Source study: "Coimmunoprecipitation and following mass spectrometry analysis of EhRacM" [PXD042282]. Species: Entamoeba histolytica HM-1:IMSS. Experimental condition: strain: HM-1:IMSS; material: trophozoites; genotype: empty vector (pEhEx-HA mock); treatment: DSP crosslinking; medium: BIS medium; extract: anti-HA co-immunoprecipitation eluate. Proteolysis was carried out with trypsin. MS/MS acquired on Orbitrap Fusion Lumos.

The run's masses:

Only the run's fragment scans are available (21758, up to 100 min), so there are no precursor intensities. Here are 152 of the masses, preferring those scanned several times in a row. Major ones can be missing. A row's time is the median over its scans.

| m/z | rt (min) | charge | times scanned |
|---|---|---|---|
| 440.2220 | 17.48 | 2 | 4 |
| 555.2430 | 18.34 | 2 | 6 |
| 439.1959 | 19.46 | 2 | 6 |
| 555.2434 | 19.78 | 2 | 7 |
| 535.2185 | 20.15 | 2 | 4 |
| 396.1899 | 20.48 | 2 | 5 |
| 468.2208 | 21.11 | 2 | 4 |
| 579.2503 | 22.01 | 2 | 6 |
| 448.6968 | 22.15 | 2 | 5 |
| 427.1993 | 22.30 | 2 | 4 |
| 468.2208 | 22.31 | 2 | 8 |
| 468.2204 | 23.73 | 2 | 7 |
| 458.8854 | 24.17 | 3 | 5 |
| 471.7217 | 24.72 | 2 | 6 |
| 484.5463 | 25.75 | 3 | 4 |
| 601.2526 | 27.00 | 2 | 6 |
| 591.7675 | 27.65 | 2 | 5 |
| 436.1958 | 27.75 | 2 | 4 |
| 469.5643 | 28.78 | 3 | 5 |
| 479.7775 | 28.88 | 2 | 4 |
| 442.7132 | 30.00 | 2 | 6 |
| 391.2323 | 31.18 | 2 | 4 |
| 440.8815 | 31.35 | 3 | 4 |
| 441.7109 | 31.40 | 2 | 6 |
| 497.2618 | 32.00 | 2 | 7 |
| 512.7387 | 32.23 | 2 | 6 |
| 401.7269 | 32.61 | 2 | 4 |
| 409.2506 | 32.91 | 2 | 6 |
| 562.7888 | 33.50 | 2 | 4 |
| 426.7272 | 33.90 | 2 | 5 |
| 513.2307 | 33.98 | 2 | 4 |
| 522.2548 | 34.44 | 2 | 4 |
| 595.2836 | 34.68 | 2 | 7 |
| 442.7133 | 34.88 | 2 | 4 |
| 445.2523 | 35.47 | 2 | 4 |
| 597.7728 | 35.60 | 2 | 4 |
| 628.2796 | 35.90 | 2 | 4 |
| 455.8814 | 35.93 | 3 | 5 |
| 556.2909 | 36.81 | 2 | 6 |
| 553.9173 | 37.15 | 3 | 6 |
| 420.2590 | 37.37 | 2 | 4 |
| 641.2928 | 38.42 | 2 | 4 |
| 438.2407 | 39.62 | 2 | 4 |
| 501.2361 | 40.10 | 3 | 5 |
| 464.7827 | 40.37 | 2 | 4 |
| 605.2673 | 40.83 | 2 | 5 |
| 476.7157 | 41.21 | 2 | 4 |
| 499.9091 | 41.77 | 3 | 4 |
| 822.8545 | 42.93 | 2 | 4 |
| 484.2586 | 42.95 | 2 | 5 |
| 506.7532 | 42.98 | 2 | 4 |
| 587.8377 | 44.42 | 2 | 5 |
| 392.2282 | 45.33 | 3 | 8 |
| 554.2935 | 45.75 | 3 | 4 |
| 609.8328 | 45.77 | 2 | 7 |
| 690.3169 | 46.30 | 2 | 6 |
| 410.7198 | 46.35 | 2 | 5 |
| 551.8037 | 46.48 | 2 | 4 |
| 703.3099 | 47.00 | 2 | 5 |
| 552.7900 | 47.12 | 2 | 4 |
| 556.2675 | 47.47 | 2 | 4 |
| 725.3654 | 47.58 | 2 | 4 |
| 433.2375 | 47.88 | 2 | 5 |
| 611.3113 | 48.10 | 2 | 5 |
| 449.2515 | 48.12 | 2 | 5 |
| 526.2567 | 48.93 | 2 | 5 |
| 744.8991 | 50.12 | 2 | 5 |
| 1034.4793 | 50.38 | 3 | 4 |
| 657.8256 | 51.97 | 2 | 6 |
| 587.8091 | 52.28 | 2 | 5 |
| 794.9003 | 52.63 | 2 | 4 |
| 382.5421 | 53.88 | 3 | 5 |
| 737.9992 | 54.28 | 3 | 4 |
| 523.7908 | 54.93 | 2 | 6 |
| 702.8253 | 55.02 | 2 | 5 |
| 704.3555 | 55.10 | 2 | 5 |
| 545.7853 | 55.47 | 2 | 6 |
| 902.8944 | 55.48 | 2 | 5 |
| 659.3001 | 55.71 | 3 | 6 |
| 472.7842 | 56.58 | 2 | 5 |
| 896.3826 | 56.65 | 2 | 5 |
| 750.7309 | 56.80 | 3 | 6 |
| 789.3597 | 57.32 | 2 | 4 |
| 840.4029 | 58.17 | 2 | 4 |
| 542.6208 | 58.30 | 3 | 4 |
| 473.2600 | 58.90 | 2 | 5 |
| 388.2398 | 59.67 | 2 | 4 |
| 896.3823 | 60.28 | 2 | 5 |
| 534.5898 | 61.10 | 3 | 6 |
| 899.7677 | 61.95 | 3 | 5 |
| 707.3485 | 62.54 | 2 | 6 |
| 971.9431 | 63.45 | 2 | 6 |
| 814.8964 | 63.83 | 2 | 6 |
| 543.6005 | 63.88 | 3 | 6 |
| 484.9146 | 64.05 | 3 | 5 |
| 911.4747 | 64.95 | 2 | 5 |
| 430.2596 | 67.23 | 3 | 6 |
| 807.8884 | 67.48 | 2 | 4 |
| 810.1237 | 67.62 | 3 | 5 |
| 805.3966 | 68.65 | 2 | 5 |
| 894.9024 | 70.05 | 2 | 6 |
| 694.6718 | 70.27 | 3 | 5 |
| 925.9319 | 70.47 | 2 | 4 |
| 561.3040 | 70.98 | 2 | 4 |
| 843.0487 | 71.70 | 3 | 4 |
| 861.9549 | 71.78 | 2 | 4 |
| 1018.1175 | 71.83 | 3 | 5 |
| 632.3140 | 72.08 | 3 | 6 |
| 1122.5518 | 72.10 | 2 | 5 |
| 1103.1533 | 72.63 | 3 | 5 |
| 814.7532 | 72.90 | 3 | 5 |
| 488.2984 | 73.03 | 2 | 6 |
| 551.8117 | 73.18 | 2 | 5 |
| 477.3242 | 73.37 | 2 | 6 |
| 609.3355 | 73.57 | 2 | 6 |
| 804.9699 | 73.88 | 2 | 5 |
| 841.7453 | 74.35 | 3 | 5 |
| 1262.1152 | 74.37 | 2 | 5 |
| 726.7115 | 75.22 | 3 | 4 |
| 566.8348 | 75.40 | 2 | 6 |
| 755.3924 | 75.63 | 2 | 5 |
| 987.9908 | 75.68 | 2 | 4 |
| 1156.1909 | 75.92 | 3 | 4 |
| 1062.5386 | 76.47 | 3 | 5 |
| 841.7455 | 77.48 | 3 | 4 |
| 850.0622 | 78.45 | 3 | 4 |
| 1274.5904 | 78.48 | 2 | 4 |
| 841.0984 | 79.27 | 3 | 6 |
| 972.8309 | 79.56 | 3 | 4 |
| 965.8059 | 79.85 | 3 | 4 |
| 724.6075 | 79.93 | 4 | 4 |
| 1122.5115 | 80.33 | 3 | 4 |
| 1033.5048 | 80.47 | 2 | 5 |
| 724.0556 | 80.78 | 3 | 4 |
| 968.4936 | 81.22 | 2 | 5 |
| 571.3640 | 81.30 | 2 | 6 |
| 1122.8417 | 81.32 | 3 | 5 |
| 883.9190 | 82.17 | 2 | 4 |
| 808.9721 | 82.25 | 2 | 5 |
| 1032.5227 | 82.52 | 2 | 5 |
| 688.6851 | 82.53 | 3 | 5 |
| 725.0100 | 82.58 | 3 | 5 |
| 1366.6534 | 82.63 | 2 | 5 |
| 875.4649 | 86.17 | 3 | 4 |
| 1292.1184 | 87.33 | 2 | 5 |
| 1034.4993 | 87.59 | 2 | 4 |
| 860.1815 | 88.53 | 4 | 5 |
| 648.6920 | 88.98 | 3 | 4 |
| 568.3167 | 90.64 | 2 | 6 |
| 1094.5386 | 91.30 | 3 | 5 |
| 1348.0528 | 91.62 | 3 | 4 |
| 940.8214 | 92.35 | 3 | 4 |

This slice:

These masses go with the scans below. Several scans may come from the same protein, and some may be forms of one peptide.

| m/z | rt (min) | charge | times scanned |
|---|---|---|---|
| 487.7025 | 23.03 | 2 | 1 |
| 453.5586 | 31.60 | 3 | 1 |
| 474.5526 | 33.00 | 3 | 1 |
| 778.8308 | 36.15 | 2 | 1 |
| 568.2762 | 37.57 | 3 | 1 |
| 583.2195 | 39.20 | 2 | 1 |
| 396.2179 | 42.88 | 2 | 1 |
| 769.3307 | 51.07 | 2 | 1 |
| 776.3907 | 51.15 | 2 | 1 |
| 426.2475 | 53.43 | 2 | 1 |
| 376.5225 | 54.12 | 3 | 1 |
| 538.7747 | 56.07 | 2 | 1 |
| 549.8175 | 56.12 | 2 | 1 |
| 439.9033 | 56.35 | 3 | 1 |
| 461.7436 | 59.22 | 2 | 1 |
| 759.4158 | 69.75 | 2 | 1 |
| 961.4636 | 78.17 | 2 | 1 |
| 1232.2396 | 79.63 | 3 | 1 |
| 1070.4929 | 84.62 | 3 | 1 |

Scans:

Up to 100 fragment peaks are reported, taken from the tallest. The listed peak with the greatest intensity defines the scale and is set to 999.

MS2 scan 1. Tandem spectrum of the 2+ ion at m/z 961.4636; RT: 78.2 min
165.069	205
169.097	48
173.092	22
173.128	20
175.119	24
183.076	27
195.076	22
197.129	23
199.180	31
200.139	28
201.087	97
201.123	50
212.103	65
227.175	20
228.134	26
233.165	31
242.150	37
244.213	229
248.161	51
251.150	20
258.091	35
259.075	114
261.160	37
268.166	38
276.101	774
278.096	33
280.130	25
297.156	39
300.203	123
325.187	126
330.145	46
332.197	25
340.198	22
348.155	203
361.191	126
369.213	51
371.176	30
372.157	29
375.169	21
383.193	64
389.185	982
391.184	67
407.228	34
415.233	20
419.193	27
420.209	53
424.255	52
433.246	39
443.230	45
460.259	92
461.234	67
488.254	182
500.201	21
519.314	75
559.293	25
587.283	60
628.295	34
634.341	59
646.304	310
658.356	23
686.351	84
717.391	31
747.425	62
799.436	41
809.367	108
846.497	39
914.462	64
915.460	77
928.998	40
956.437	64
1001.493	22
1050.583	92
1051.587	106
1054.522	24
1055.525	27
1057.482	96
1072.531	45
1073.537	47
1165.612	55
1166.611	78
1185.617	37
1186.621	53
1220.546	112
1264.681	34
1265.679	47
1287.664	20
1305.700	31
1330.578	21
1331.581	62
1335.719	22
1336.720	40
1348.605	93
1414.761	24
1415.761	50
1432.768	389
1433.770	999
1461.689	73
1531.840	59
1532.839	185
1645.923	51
Marked peaks: 420.21: y4; 646.30: y6 +PE; 809.37: y7 +Y; 956.44: y8 +F; 1057.48: y9 +T; 1220.55: y10 +Y; 1348.61: y11 +Q; 1461.69: y12 +I; 201.09: b2 +EA; 348.16: b3 +F; 628.30: y6-H2O; 1331.58: y11-NH3; 183.08: b2-H2O; 330.15: b3-H2O; 443.23: b4-H2O; 173.09: a2
Peptide candidates: {"EAFLIQYTFYPEGSEK": "99%"}
Source protein: Coronin (EHI_122800, C4M5M6)
Probable second peptide in the scan: M[Oxidation]QIVPAVDGFVIDSAITK, charge 2, m/z 960.51; its peaks: 248.16: y2; 276.10: b2; 389.19: b3; 488.25: b4; 519.31: y5; 634.34: y6; 747.43: y7; 846.50: y8; 1050.58: y10; 1165.61: y11; 1264.68: y12; 1335.72: y13; 1432.77: y14; 1531.84: y15

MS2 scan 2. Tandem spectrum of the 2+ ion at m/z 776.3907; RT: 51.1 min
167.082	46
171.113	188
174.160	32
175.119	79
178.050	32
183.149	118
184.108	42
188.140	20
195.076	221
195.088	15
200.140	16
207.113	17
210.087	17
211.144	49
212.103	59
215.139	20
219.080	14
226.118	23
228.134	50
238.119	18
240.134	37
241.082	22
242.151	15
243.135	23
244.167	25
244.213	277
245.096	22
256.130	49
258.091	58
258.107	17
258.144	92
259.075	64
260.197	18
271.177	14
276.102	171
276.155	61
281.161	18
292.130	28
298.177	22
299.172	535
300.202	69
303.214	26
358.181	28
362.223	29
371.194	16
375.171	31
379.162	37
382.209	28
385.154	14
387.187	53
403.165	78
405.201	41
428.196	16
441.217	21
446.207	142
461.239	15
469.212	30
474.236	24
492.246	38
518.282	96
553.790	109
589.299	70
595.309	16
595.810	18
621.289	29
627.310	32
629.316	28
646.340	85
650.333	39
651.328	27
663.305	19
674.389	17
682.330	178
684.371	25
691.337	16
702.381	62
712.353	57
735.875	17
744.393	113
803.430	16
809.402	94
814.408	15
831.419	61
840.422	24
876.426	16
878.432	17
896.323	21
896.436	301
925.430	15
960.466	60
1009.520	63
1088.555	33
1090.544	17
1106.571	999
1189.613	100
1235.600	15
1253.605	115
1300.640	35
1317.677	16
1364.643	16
Marked peaks: 276.16: y2 +EK; 405.20: y3 +E; 518.28: y4 +L; 646.34: y5 +Q; 809.40: y6 +Y; 896.44: y7 +S; 1009.52: y8 +I; 1106.57: y9 +P; 553.79: y9²⁺; 1253.61: y10 +M[Oxidation]; 627.31: y10²⁺; 691.34: y11²⁺ +Q; 171.11: b2 +AV; 299.17: b3 +Q; 446.21: b4 +M[Oxidation]; 258.14: y2-H2O; 387.19: y3-H2O; 629.32: y5-NH3; 878.43: y7-H2O; 1088.56: y9-H2O; 1189.61: y10-CH4SO; 1235.60: y10-H2O; 595.31: y10-CH4SO²⁺; 1364.64: y11-NH3; 682.33: y11-H2O²⁺; 281.16: b3-H2O; 382.21: b4-CH4SO; 428.20: b4-H2O; 271.18: a3; 744.39: prec-CH4SO²⁺; 183.15: int PI-CO; 200.14: int VQ-CO; 211.14: int PI; 215.14: int LE-CO; 228.13: int VQ; 242.15: int QL; 243.14: int LE; 245.10: int M[Oxidation]P; 276.10: int QM[Oxidation]; 292.13: int YQ; 298.18: int PIS; 358.18: int M[Oxidation]PI; 371.19: int QLE; 375.17: int VQM[Oxidation]; 379.16: int SYQ; 461.24: int PISY; 492.25: int ISYQ; 589.30: int PISYQ; 702.38: int PISYQL; 595.81: y10-CH4SO²⁺ M+1
Peptide candidates: {"AVQM[Oxidation]PISYQLEEK": "99%"}
Source protein: Coronin (EHI_122800, C4M5M6)

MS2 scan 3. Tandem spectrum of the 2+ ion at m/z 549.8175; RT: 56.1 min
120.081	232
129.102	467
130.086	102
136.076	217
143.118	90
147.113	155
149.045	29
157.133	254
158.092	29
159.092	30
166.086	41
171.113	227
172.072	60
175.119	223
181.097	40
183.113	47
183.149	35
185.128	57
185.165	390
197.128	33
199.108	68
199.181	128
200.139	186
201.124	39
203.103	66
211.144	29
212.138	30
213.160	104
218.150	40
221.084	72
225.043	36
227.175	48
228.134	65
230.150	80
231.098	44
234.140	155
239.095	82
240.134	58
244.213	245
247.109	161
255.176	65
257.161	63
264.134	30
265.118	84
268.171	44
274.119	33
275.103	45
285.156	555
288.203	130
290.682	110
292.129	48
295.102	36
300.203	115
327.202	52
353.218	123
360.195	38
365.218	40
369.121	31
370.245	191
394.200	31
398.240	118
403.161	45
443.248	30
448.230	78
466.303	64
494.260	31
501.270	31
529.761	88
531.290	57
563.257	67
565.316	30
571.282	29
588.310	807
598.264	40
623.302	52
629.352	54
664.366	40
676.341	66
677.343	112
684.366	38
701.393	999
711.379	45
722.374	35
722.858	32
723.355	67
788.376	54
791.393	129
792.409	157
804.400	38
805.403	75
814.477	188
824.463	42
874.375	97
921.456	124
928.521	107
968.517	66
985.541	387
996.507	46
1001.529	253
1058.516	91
Marked peaks: 175.12: y1 +R; 288.20: y2 +L; 531.29: y4 +NE; 588.31: y5 +G; 701.39: y6 +I; 814.48: y7 +I; 928.52: y8 +N; 985.54: y9 +G; 171.11: b2 +IG; 285.16: b3 +N; 398.24: b4 +I; 158.09: y1-NH3; 571.28: y5-NH3; 684.37: y6-NH3; 968.52: y9-NH3; 143.12: a2; 257.16: a3; 370.25: a4
Peptide candidates: {"IGNIIGNELR": "99%"}
Source protein: Coronin (EHI_122800, C4M5M6)
Probable second peptide in the scan: EYQLDWSR, charge 2, m/z 548.76; its peaks: 448.23: y3; 563.26: y4; 676.34: y5; 804.40: y6

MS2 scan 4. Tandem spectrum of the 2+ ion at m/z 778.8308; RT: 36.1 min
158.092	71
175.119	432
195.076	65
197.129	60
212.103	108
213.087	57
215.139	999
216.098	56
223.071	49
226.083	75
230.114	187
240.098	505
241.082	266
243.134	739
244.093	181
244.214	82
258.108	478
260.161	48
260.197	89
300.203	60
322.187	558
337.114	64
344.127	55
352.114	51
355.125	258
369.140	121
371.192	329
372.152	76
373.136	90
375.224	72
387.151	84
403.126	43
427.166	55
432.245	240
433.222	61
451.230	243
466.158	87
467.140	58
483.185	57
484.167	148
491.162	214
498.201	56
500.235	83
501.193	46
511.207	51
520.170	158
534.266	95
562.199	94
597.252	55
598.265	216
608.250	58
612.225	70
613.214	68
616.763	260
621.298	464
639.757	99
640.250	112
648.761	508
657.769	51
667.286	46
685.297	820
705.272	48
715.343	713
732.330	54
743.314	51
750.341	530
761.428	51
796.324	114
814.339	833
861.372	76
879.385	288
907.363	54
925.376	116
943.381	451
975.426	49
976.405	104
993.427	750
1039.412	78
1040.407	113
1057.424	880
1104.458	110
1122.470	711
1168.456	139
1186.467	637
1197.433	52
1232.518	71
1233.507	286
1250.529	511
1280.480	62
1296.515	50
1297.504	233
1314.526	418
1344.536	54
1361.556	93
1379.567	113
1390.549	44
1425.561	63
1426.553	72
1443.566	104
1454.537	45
Marked peaks: 175.12: y1 +R; 322.19: y2 +F; 451.23: y3 +E; 598.27: y4 +M[Oxidation]; 685.30: y5 +S; 814.34: y6 +E; 943.38: y7 +E; 1057.42: y8 +N; 1186.47: y9 +E; 1314.53: y10 +Q; 657.77: y10²⁺; 1443.57: y11 +E; 243.13: b2 +IE; 371.19: b3 +Q; 500.24: b4 +E; 743.31: b6 +NE; 158.09: y1-NH3; 433.22: y3-H2O; 534.27: y4-CH4SO; 621.30: y5-CH4SO; 667.29: y5-H2O; 750.34: y6-CH4SO; 796.32: y6-H2O; 879.39: y7-CH4SO; 925.38: y7-H2O; 993.43: y8-CH4SO; 1039.41: y8-H2O; 1040.41: y8-NH3; 1122.47: y9-CH4SO; 1168.46: y9-H2O; 1250.53: y10-CH4SO; 1296.52: y10-H2O; 1297.50: y10-NH3; 648.76: y10-H2O²⁺; 1379.57: y11-CH4SO; 1425.56: y11-H2O; 1426.55: y11-NH3; 597.25: b5-NH3; 215.14: a2; 216.10: int EN-CO; 226.08: int EN-H2O; 230.11: int EQ-CO; 240.10: int EQ-H2O; 244.09: int EN; 258.11: int EQ; 355.13: int ENE-H2O; 369.14: int EQE-H2O; 372.15: int QEN; 373.14: int ENE; 387.15: int EQE; 501.19: int EQEN
Peptide candidates: {"IEQENEESM[Oxidation]EFR": "99%"}
Source protein: Coronin (EHI_122800, C4M5M6)

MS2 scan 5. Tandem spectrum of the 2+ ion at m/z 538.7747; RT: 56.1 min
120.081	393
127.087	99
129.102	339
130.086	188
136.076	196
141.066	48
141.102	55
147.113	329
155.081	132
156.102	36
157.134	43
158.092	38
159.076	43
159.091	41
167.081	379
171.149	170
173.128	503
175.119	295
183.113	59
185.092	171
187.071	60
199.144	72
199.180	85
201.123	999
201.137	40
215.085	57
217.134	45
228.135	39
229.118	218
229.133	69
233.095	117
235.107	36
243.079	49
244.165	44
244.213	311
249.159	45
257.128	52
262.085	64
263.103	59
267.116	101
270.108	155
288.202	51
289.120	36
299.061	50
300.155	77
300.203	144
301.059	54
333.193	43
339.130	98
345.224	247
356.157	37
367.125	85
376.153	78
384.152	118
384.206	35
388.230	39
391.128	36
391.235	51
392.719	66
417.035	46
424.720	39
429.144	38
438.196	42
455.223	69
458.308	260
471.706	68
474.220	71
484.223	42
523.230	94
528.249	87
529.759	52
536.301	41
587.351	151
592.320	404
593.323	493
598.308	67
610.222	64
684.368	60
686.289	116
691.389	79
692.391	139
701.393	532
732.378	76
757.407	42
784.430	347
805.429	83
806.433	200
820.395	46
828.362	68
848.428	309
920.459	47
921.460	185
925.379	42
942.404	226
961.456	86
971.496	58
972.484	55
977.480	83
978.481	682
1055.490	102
Marked peaks: 175.12: y1 +R; 288.20: y2 +I; 345.22: y3 +G; 458.31: y4 +L; 587.35: y5 +E; 701.39: y6 +N; 848.43: y7 +M[Oxidation]; 424.72: y7²⁺; 229.12: b2 +DI; 376.15: b3 +M[Oxidation]; 158.09: y1-NH3; 684.37: y6-NH3; 784.43: y7-CH4SO; 392.72: y7-CH4SO²⁺; 201.12: a2; 300.16: int ELG; 391.13: int M[Oxidation]NE
Peptide candidates: {"DIM[Oxidation]NELGIR": "99%"}
Source protein: Coronin (EHI_122800, C4M5M6)

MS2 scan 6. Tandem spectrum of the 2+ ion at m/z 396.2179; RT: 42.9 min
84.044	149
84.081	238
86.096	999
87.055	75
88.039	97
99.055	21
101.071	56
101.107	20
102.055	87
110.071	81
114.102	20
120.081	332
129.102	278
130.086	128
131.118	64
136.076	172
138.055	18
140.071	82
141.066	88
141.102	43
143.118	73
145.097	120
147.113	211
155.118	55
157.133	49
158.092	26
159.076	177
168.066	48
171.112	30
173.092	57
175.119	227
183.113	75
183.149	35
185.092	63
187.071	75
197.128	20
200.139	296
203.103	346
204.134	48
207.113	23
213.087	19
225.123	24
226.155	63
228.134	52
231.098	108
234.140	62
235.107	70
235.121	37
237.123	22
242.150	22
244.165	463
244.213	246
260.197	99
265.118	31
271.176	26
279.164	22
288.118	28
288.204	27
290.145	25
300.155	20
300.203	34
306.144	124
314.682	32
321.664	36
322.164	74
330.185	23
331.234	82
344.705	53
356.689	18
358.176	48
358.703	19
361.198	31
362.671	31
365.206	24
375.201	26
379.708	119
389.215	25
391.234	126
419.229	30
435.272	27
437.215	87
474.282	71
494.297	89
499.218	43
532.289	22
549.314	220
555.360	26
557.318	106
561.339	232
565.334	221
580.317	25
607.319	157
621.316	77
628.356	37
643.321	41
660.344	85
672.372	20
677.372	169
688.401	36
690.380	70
Marked peaks: 147.11: y1 +K; 244.17: y2 +P; 391.23: y3 +F; 561.34: y5 +GI; 690.38: y6 +E; 231.10: b2 +TE; 288.12: b3 +G; 129.10: y1-H2O; 130.09: y1-NH3; 226.16: y2-H2O; 672.37: y6-H2O; 213.09: b2-H2O; 203.10: a2; 300.16: int EGI; 84.04: imm(E-H2O); 84.08: imm(K-NH3); 86.10: imm(L/I); 101.11: imm(K); 102.06: imm(E); 120.08: imm(F)
Peptide candidates: {"TEGIFPK": "99%"}
Source protein: Coronin (EHI_122800, C4M5M6)

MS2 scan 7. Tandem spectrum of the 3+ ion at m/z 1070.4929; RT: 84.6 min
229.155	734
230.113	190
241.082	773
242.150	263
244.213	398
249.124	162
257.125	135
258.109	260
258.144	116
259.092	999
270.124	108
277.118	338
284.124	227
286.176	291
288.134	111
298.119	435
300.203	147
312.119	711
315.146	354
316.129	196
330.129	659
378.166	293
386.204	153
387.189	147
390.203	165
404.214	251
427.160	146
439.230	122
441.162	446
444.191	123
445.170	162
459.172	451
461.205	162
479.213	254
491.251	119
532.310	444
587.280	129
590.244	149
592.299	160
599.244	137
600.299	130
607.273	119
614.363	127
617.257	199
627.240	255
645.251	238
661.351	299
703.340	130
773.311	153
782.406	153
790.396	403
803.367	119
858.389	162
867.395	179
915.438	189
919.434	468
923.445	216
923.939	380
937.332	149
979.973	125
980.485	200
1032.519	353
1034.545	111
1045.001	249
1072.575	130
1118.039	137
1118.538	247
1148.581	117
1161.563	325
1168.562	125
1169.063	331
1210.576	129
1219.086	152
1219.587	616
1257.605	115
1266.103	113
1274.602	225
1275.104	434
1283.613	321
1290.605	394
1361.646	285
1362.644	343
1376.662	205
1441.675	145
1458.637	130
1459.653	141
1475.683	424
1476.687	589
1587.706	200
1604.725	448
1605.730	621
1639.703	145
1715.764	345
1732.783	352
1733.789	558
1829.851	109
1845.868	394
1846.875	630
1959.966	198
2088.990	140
Marked peaks: 404.21: y3 +QEK; 532.31: y4 +K; 661.35: y5 +E; 790.40: y6 +E; 919.43: y7 +E; 1032.52: y8 +I; 1161.56: y9 +E; 1290.61: y10 +E; 1361.65: y11 +A; 1475.68: y12 +N; 1604.73: y13 +E; 1732.78: y14 +Q; 1845.87: y15 +L; 923.45: y15²⁺; 979.97: y16²⁺ +I; 1118.04: y18²⁺ +FE; 1168.56: y19²⁺ +T; 1219.09: y20²⁺ +T; 330.13: b3 +EAE; 459.17: b4 +E; 645.25: b5 +W; 773.31: b6 +Q; 1605.73: b13; 258.14: y2-H2O; 386.20: y3-H2O; 387.19: y3-NH3; 1715.76: y14-NH3; 858.39: y14-NH3²⁺; 1210.58: y20-NH3²⁺; 1274.60: y21-NH3²⁺; 312.12: b3-H2O; 441.16: b4-H2O; 627.24: b5-H2O; 617.26: a5; 230.11: int QT; 241.08: int EE-H2O; 242.15: int LQ; 249.12: int TF; 258.11: int QE; 259.09: int EE; 277.12: int FE; 288.13: int EW-CO; 298.12: int EW-H2O; 315.15: int WQ; 316.13: int EW; 378.17: int TFE; 390.20: int FEI; 427.16: int EEW-H2O; 444.19: int EWQ; 445.17: int EEW; 479.21: int TTFE; 491.25: int TFEI; 923.94: y15²⁺ M+1; 1118.54: y18²⁺ M+1; 1169.06: y19²⁺ M+1; 1275.10: y21-NH3²⁺ M+1; 1362.64: y11 M+1; 1476.69: y12 M+1; 1733.79: y14 M+1; 1846.88: y15 M+1
Peptide candidates: {"EAEEWQTTFEILQENAEEIEEEKQEK": "90%", "EEAEWQTTFEILQENAEEIEEEKQEK": "10%"}
These differ by one swap of neighbours.
Source protein: Coronin (EHI_122800, C4M5M6)

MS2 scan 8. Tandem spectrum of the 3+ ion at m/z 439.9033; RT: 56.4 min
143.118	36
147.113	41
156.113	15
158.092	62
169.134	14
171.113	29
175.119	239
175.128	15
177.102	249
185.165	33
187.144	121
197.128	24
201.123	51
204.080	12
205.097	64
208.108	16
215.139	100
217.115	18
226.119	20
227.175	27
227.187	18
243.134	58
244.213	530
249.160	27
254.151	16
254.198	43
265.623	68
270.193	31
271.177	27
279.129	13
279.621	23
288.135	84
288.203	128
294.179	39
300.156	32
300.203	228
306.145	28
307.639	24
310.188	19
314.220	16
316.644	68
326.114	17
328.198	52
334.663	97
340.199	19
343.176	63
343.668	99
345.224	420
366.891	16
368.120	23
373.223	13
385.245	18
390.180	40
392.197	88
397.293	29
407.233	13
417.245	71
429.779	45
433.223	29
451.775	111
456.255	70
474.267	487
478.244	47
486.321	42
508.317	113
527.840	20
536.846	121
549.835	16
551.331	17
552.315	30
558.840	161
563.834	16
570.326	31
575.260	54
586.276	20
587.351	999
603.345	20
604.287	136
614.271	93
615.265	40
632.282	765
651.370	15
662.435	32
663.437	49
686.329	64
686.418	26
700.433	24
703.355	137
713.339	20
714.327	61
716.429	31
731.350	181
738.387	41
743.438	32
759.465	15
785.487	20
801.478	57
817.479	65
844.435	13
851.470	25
Marked peaks: 175.12: y1 +R; 288.20: y2 +I; 345.22: y3 +G; 474.27: y4 +E; 587.35: y5 +L; 294.18: y5²⁺; 731.35: b6; 844.44: b7 +L; 158.09: y1-NH3; 270.19: y2-H2O; 271.18: y2-NH3; 328.20: y3-NH3; 456.26: y4-H2O; 570.33: y5-NH3; 300.16: b5-H2O²⁺; 713.34: b6-H2O; 714.33: b6-NH3; 703.36: a6
Peptide candidates: {"TRDIMNLEGIR": "60%"}

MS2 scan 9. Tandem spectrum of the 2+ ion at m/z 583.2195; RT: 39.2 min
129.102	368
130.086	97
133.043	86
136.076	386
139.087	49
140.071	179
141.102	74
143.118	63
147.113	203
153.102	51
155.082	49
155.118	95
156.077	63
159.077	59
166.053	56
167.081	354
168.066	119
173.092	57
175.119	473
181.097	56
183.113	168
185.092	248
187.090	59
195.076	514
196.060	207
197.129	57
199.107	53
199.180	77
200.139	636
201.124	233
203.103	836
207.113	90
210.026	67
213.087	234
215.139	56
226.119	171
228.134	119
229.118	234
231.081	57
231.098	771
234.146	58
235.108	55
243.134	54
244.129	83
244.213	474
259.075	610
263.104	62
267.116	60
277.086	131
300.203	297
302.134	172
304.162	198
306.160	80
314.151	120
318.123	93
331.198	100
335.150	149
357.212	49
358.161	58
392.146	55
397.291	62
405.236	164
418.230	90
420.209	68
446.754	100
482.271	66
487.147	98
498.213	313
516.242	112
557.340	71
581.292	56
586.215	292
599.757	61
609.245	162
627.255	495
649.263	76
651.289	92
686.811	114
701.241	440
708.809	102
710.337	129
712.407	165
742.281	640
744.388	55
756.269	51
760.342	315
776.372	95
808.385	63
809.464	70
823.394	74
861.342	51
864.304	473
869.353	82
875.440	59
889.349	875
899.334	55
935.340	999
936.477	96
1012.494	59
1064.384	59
Marked peaks: 175.12: y1 +R; 335.15: y2 +C[Carbamidomethyl]; 498.21: y3 +Y; 627.26: y4 +E; 742.28: y5 +D; 889.35: y6 +F; 277.09: b2 +EM[Oxidation]; 318.12: y2-NH3; 609.25: y4-H2O; 213.09: b2-CH4SO; 259.08: b2-H2O; 392.15: int FDE; 133.04: imm(C(cam)); 136.08: imm(Y)
Peptide candidates: {"EM[Oxidation]FDEYC[Carbamidomethyl]R": "99%"}
Source protein: Coronin (EHI_122800, C4M5M6)

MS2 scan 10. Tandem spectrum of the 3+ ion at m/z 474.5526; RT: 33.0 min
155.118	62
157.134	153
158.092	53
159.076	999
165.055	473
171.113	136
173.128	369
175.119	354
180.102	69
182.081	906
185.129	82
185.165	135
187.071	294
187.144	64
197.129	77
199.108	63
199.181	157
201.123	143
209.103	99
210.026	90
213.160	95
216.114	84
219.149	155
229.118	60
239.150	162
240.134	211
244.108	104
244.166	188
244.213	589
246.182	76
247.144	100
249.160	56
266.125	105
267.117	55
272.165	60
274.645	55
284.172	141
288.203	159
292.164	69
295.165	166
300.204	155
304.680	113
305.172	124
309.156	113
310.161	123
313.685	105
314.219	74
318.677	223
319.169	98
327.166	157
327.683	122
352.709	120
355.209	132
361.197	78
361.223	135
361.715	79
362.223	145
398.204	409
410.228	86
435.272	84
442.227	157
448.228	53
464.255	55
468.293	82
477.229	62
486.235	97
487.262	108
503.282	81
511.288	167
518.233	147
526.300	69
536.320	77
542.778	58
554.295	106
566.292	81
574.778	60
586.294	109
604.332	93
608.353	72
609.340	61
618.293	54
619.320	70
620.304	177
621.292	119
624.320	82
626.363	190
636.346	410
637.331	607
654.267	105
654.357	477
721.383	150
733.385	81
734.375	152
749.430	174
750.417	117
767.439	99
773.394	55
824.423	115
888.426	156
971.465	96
Marked peaks: 284.17: y2 +HK; 355.21: y3 +A; 468.29: y4 +L; 626.36: y6 +GT; 313.69: y6²⁺; 773.39: y7 +M[Oxidation]; 888.43: y8 +D; 518.23: y9²⁺ +M[Oxidation]; 574.78: y10²⁺ +L; 618.29: y11²⁺ +S; 187.07: b2 +DA; 608.35: y6-H2O; 609.34: y6-NH3; 304.68: y6-H2O²⁺; 305.17: y6-NH3²⁺; 824.42: y8-CH4SO; 971.47: y9-CH4SO; 486.24: y9-CH4SO²⁺; 542.78: y10-CH4SO²⁺; 586.29: y11-CH4SO²⁺; 159.08: a2
Peptide candidates: {"DASLM[Oxidation]DM[Oxidation]GTLAHK": "99%"}
Source protein: Coronin (EHI_122800, C4M5M6)

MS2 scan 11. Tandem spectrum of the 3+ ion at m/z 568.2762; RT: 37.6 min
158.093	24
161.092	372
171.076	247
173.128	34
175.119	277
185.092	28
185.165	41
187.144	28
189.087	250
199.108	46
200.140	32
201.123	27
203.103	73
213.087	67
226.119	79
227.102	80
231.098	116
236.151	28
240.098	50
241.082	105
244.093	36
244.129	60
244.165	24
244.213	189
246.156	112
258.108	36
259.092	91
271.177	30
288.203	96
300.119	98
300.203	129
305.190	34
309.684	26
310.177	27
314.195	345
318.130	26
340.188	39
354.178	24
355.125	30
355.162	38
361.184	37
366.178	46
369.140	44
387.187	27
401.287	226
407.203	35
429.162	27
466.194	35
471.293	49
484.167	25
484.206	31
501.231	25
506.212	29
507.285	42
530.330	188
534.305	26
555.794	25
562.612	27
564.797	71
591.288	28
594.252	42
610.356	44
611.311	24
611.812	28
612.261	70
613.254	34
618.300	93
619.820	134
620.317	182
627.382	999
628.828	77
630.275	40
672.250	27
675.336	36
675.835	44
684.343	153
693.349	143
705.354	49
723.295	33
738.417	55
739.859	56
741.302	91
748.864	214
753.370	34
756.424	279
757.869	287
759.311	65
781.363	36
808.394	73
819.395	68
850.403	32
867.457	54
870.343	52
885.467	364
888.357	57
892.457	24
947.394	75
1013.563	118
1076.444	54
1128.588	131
Marked peaks: 175.12: y1 +R; 288.20: y2 +I; 401.29: y3 +I; 530.33: y4 +E; 627.38: y5 +P; 314.20: y5²⁺; 756.42: y6 +E; 885.47: y7 +E; 1013.56: y8 +K; 507.29: y8²⁺; 1128.59: y9 +D; 564.80: y9²⁺; 628.83: y10²⁺ +Q; 693.35: y11²⁺ +E; 757.87: y12²⁺ +E; 808.39: y13²⁺ +T; 189.09: b2 +ST; 318.13: b3 +E; 947.39: b8; 1076.44: b9 +E; 158.09: y1-NH3; 271.18: y2-NH3; 610.36: y5-NH3; 305.19: y5-H2O²⁺; 738.42: y6-H2O; 867.46: y7-H2O; 555.79: y9-H2O²⁺; 619.82: y10-H2O²⁺; 620.32: y10-NH3²⁺; 684.34: y11-H2O²⁺; 748.86: y12-H2O²⁺; 171.08: b2-H2O; 300.12: b3-H2O; 429.16: b4-H2O; 672.25: b6-H2O; 161.09: a2; 199.11: int EP-CO; 203.10: int TE-CO; 213.09: int TE-H2O; 227.10: int EP; 231.10: int TE; 240.10: int EQ-H2O; 241.08: int EE-H2O; 244.09: int QD; 244.13: int DK; 258.11: int EQ; 259.09: int EE; 340.19: int PEI; 387.19: int KEE; 501.23: int EQDK
Peptide candidates: {"STEEQDKEEPEIIR": "99%"}
Source protein: Coronin (EHI_122800, C4M5M6)

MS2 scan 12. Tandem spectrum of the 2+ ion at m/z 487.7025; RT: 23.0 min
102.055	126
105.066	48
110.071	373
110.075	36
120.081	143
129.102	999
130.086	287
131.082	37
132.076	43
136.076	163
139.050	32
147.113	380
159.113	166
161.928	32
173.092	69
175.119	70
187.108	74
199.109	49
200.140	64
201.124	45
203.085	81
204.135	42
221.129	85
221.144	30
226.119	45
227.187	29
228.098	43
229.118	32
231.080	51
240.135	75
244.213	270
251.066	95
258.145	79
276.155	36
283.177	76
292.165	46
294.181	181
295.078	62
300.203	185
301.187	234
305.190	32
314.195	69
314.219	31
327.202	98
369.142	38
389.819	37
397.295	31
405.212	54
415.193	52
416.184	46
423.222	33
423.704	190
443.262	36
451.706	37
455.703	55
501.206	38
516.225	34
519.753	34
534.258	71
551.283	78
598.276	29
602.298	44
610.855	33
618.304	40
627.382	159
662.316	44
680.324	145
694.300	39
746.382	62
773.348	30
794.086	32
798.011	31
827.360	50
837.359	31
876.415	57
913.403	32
Marked peaks: 147.11: y1 +K; 294.18: y2 +F; 423.22: y3 +E; 551.28: y4 +Q; 680.32: y5 +E; 827.36: y6 +M[Oxidation]; 295.08: b2 +M[Oxidation]M[Oxidation]; 129.10: y1-H2O; 130.09: y1-NH3; 405.21: y3-H2O; 534.26: y4-NH3; 662.32: y5-H2O; 231.08: b2-CH4SO; 455.70: prec-CH4SO²⁺; 102.06: imm(E); 120.08: imm(F)
Peptide candidates: {"M[Oxidation]M[Oxidation]EQEFK": "99%"}
Source protein: Coronin (EHI_122800, C4M5M6)

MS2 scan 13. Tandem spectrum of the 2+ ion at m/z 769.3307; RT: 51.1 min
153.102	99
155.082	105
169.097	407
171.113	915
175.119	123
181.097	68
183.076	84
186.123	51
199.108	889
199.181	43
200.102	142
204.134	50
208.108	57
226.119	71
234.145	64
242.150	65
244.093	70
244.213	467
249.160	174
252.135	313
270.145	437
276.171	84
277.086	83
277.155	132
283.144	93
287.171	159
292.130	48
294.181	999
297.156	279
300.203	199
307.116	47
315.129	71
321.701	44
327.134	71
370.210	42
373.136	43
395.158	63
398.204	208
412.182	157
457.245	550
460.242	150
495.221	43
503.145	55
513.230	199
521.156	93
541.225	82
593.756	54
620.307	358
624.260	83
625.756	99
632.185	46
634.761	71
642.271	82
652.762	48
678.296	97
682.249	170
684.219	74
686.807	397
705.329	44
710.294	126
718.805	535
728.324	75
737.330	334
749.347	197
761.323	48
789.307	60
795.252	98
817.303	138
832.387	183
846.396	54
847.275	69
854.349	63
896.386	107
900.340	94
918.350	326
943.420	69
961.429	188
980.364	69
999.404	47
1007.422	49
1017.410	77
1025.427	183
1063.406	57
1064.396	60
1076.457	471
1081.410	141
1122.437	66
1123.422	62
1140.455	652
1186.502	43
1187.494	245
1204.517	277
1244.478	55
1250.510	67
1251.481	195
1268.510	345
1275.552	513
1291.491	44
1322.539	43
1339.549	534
Marked peaks: 294.18: y2 +FK; 457.25: y3 +Y; 620.31: y4 +Y; 749.35: y5 +E; 896.39: y6 +M[Oxidation]; 1025.43: y7 +E; 1140.46: y8 +D; 1268.51: y9 +Q; 634.76: y9²⁺; 1339.55: y10 +A; 718.81: y11²⁺ +P; 199.11: b2 +TP; 270.15: b3 +A; 398.20: b4 +Q; 513.23: b5 +D; 642.27: b6 +E; 789.31: b7 +M[Oxidation]; 918.35: b8 +E; 1081.41: b9 +Y; 1244.48: b10 +Y; 276.17: y2-H2O; 277.16: y2-NH3; 832.39: y6-CH4SO; 961.43: y7-CH4SO; 1007.42: y7-H2O; 1076.46: y8-CH4SO; 1122.44: y8-H2O; 1123.42: y8-NH3; 1204.52: y9-CH4SO; 1250.51: y9-H2O; 1251.48: y9-NH3; 625.76: y9-H2O²⁺; 1275.55: y10-CH4SO; 686.81: y11-CH4SO²⁺; 710.29: y11-NH3²⁺; 181.10: b2-H2O; 252.14: b3-H2O; 495.22: b5-H2O; 624.26: b6-H2O; 854.35: b8-CH4SO; 900.34: b8-H2O; 1017.41: b9-CH4SO; 1063.41: b9-H2O; 1064.40: b9-NH3; 171.11: a2; 242.15: a3; 370.21: a4; 737.33: prec-CH4SO²⁺; 169.10: int PA; 200.10: int AQ; 244.09: int QD; 277.09: int EM[Oxidation]; 297.16: int PAQ; 315.13: int AQD; 327.13: int YY; 373.14: int QDE; 412.18: int PAQD; 521.16: int DEM[Oxidation]E; 541.23: int PAQDE
Peptide candidates: {"TPAQDEM[Oxidation]EYYFK": "99%"}
Source protein: Coronin (EHI_122800, C4M5M6)

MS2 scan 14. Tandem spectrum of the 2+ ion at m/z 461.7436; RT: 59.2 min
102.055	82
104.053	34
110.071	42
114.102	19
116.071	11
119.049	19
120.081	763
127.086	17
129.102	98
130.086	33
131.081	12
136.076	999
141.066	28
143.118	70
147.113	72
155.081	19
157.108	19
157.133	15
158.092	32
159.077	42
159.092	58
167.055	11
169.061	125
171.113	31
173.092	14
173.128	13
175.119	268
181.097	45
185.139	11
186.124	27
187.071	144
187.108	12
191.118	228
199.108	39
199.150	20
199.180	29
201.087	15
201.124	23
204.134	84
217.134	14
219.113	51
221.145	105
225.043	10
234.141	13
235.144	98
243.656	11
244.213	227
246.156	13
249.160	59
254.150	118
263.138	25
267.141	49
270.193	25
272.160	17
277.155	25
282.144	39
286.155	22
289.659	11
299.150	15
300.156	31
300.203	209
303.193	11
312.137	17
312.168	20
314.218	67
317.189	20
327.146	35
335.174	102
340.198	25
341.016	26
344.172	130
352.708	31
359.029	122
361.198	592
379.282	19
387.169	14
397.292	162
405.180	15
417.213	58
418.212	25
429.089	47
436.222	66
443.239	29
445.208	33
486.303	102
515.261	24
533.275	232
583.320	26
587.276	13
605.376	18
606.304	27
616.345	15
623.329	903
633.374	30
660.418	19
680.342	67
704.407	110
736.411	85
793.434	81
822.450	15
Marked peaks: 175.12: y1 +R; 361.20: y2 +W; 623.33: y4 +YV; 312.17: y4²⁺; 736.41: y5 +I; 793.43: y6 +G; 187.07: b2 +EG; 300.16: b3 +I; 157.11: y1-H2O; 158.09: y1-NH3; 344.17: y2-NH3; 443.24: y3-NH3; 606.30: y4-NH3; 169.06: b2-H2O; 282.14: b3-H2O; 445.21: b4-H2O; 102.06: a1; 159.08: a2; 272.16: a3; 143.12: int GI-CO; 171.11: int GI; 235.14: int YV-CO; 249.16: int IY-CO; 263.14: int YV; 277.16: int IY; 286.16: int VW; 136.08: imm(Y); 159.09: imm(W)
Peptide candidates: {"EGIYVWR": "99%"}
Source protein: Coronin (EHI_122800, C4M5M6)

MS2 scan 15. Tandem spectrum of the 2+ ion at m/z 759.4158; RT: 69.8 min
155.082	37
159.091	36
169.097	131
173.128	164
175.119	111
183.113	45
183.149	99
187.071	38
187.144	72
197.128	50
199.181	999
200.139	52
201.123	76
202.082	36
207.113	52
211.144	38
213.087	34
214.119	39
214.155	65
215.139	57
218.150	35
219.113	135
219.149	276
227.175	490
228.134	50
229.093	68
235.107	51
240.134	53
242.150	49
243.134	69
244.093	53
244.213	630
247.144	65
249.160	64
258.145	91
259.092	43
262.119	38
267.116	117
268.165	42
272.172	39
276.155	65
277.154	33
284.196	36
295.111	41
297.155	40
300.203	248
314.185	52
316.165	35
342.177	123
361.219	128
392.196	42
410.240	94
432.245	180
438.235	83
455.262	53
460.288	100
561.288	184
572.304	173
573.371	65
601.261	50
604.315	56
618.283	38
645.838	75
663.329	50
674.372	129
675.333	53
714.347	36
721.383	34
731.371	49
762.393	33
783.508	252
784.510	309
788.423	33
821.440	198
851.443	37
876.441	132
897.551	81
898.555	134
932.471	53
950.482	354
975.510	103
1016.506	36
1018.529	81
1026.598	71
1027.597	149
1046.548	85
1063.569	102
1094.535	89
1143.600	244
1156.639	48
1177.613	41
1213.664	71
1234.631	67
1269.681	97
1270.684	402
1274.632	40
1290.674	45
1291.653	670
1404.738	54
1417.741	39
Marked peaks: 276.16: y2 +EK; 432.25: y4 +GV; 561.29: y5 +E; 674.37: y6 +I; 821.44: y7 +F; 950.48: y8 +E; 1063.57: y9 +I; 1177.61: y10 +N; 1234.63: y11 +G; 1291.65: y12 +G; 1404.74: y13 +I; 227.18: b2 +II; 284.20: b3 +G; 455.26: b5 +GN; 1143.60: b11; 258.15: y2-H2O; 932.47: y8-H2O; 1046.55: y9-NH3; 1274.63: y12-NH3; 438.24: b5-NH3; 199.18: a2; 228.13: int IGG; 229.09: int GGN; 342.18: int IGGN
Peptide candidates: {"IIGGNIEFIEGVEK": "99%"}
Source protein: Coronin (EHI_122800, C4M5M6)

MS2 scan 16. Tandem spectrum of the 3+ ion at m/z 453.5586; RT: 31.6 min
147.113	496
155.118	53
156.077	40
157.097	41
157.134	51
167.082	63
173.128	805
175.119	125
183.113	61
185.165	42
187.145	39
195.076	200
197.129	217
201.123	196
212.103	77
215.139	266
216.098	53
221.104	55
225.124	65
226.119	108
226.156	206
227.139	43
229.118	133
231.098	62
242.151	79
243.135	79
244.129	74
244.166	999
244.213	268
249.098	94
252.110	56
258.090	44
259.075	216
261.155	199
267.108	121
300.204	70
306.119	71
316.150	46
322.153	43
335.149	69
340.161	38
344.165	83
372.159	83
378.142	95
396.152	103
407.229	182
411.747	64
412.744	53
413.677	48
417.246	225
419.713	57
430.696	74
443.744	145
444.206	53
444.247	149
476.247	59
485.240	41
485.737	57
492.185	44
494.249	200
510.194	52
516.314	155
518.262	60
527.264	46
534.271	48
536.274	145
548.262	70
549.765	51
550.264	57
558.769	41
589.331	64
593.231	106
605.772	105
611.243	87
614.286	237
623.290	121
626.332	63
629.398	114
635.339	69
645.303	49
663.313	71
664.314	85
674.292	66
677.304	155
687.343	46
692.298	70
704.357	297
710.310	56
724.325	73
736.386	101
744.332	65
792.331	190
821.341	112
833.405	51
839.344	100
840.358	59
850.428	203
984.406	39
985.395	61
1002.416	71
Marked peaks: 147.11: y1 +K; 244.17: y2 +P; 407.23: y3 +Y; 536.27: y4 +E; 635.34: y5 +V; 736.39: y6 +T; 850.43: y7 +N; 494.25: y8²⁺ +H; 558.77: y9²⁺ +E; 243.14: b2 +IE; 724.33: b6; 226.16: y2-H2O; 227.14: y2-NH3; 518.26: y4-H2O; 833.41: y7-NH3; 485.24: y8-H2O²⁺; 485.74: y8-NH3²⁺; 549.77: y9-H2O²⁺; 614.29: y10-H2O²⁺; 225.12: b2-H2O; 215.14: a2; 378.14: int EEH-H2O; 396.15: int EEH; 444.21: int NTVE; 510.19: int EEHN; 550.26: y9-H2O²⁺ M+1
Peptide candidates: {"IEEHNTVEYPK": "99%"}
Source protein: Coronin (EHI_122800, C4M5M6)

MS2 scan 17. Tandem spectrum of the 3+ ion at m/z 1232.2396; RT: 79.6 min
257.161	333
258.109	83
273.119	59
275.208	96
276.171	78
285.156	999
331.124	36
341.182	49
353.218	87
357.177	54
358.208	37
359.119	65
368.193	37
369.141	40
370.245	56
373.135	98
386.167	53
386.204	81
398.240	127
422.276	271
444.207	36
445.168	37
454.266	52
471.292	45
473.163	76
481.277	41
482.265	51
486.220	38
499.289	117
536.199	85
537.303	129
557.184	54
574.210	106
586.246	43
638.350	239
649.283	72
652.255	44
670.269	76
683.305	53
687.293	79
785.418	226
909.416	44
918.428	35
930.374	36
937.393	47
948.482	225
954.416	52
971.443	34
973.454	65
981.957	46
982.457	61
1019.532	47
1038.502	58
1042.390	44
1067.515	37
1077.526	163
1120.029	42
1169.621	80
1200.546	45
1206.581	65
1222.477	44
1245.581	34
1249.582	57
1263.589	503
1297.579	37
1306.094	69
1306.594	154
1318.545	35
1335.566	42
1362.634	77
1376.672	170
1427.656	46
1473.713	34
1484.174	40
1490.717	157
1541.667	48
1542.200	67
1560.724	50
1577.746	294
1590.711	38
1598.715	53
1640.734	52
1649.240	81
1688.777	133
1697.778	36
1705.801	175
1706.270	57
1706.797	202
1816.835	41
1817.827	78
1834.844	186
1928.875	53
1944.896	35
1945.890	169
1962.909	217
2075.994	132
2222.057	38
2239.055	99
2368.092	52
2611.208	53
Marked peaks: 275.21: y2 +KK; 422.28: y3 +F; 537.30: y4 +D; 638.35: y5 +T; 785.42: y6 +F; 948.48: y7 +Y; 1077.53: y8 +E; 1263.59: y10 +GE; 1376.67: y11 +L; 1490.72: y12 +N; 1577.75: y13 +S; 1705.80: y14 +Q; 1834.84: y15 +E; 1962.91: y16 +Q; 981.96: y16²⁺; 2075.99: y17 +I; 1038.50: y17²⁺; 2239.06: y18 +Y; 1120.03: y18²⁺; 2368.09: y19 +E; 1306.09: y21²⁺ +NE; 1362.63: y22²⁺ +I; 1484.17: y24²⁺ +NE; 1598.72: y26²⁺ +ND; 1649.24: y27²⁺ +T; 285.16: b3 +GNI; 398.24: b4 +L; 499.29: b5 +T; 971.44: b9; 1245.58: y10-H2O; 1560.72: y13-NH3; 1688.78: y14-NH3; 1816.84: y15-H2O; 1817.83: y15-NH3; 909.42: y15-NH3²⁺; 1944.90: y16-H2O; 1945.89: y16-NH3; 1297.58: y21-NH3²⁺; 1640.73: y27-NH3²⁺; 481.28: b5-H2O; 482.27: b5-NH3; 954.42: b9-NH3; 257.16: a3; 370.25: a4; 471.29: a5; 258.11: int QE; 276.17: int FK; 331.12: int TND; 357.18: int NEI; 359.12: int DNE; 373.14: int NEE; 386.17: int QEQ; 444.21: int LTND; 445.17: int TNDN; 473.16: int NDNE; 486.22: int EINE; 536.20: int NEEY; 982.46: y16²⁺ M+1; 1306.59: y21²⁺ M+1; 1706.80: y14 M+1
Peptide candidates: {"GNILTNDNEINEEYIQEQSNLGEEYFTDFKK": "99%"}
Source protein: Coronin (EHI_122800, C4M5M6)

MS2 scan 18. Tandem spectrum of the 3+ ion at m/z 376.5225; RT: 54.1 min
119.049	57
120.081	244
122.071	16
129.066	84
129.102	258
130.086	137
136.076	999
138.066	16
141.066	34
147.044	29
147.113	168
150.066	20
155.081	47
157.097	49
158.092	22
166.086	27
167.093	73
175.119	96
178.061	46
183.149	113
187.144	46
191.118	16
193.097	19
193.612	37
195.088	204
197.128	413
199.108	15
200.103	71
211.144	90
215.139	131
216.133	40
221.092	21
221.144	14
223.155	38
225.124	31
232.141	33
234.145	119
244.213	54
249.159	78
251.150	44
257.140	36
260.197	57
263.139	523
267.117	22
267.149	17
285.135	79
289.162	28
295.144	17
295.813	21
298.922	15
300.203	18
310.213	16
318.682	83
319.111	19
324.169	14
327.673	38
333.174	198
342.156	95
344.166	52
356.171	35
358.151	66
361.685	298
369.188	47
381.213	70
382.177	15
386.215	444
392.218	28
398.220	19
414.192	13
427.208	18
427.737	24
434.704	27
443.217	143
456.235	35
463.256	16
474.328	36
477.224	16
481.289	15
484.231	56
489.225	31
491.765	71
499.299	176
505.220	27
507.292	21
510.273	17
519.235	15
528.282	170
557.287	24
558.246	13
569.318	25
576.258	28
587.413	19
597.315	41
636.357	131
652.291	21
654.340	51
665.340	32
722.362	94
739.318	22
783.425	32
Marked peaks: 147.11: y1 +K; 234.15: y2 +S; 381.21: y3 +F; 528.28: y4 +F; 665.34: y5 +H; 333.17: y5²⁺; 722.36: y6 +G; 361.69: y6²⁺; 443.22: y7²⁺ +Y; 295.81: y7³⁺; 129.10: y1-H2O; 130.09: y1-NH3; 216.13: y2-H2O; 510.27: y4-H2O; 324.17: y5-H2O²⁺; 434.70: y7-NH3²⁺; 225.12: b2-H2O; 215.14: a2; 342.16: int GHF; 358.15: int YGH; 382.18: int FFS; 489.23: int GHFF; 505.22: int YGHF; 519.24: int HFFS; 120.08: imm(F); 136.08: imm(Y)
Peptide candidates: {"ELYGHFFSK": "99%"}
Source protein: Coronin (EHI_122800, C4M5M6)

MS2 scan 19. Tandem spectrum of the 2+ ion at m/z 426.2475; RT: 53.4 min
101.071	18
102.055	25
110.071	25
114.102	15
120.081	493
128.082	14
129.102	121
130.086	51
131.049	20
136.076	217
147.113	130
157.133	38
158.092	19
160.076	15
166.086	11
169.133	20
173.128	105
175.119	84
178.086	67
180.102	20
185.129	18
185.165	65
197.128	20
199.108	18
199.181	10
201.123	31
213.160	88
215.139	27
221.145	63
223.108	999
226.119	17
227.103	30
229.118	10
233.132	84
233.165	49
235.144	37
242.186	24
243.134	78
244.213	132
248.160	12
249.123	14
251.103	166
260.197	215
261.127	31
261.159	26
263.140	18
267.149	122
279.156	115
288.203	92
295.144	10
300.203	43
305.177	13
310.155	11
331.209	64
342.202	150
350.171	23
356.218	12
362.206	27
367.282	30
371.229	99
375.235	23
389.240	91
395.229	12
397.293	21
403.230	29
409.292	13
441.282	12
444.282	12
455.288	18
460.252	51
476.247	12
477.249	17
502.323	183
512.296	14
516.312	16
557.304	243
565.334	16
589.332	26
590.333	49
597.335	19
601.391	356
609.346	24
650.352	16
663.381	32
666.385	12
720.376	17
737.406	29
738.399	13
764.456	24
Marked peaks: 147.11: y1 +K; 260.20: y2 +L; 389.24: y3 +E; 502.32: y4 +I; 601.39: y5 +V; 764.46: y6 +Y; 251.10: b2 +SY; 350.17: b3 +V; 129.10: y1-H2O; 130.09: y1-NH3; 242.19: y2-H2O; 371.23: y3-H2O; 223.11: a2; 185.17: int VI-CO; 213.16: int VI; 215.14: int IE-CO; 235.14: int YV-CO; 243.13: int IE; 263.14: int YV; 342.20: int VIE; 356.22: int IEL; 455.29: int VIEL; 102.06: imm(E); 136.08: imm(Y)
Peptide candidates: {"SYVIELK": "99%"}
Source protein: Coronin (EHI_122800, C4M5M6)

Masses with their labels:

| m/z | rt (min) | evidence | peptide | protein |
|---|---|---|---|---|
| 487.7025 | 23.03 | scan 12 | M[Oxidation]M[Oxidation]EQEFK | Coronin (C4M5M6) |
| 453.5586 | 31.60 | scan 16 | IEEHNTVEYPK | Coronin (C4M5M6) |
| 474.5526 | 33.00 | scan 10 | DASLM[Oxidation]DM[Oxidation]GTLAHK | Coronin (C4M5M6) |
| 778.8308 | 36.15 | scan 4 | IEQENEESM[Oxidation]EFR | Coronin (C4M5M6) |
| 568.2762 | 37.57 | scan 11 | STEEQDKEEPEIIR | Coronin (C4M5M6) |
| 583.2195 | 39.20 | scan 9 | EM[Oxidation]FDEYC[Carbamidomethyl]R | Coronin (C4M5M6) |
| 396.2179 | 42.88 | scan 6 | TEGIFPK | Coronin (C4M5M6) |
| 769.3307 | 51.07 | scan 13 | TPAQDEM[Oxidation]EYYFK | Coronin (C4M5M6) |
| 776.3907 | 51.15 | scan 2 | AVQM[Oxidation]PISYQLEEK | Coronin (C4M5M6) |
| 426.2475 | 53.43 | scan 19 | SYVIELK | Coronin (C4M5M6) |
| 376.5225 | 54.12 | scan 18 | ELYGHFFSK | Coronin (C4M5M6) |
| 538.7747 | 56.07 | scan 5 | DIM[Oxidation]NELGIR | Coronin (C4M5M6) |
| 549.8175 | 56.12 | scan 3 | IGNIIGNELR | Coronin (C4M5M6) |
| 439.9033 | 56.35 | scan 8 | TRDIMNLEGIR (uncertain) | - |
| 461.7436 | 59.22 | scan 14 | EGIYVWR | Coronin (C4M5M6) |
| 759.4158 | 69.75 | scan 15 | IIGGNIEFIEGVEK | Coronin (C4M5M6) |
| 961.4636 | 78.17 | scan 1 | EAFLIQYTFYPEGSEK | Coronin (C4M5M6) |
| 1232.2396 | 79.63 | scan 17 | GNILTNDNEINEEYIQEQSNLGEEYFTDFKK | Coronin (C4M5M6) |
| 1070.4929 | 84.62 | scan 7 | EAEEWQTTFEILQENAEEIEEEKQEK | Coronin (C4M5M6) |

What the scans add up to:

- Scans 1, 2, 3, 4, 5, 6, 7, 9, 10, 11, 12, 13, 14, 15, 16, 17, 18 and 19: 18 peptides of Coronin (EHI_122800, C4M5M6). These scans cover residues 554-579, 653-659, 712-723, 807-846, 866-872, 888-894, 962-975, 1038-1047, 1143-1178, 1190-1202, 1265-1277, 1315-1321, 1334-1347, 1427-1438 and 1535-1542 of its 1602 residues.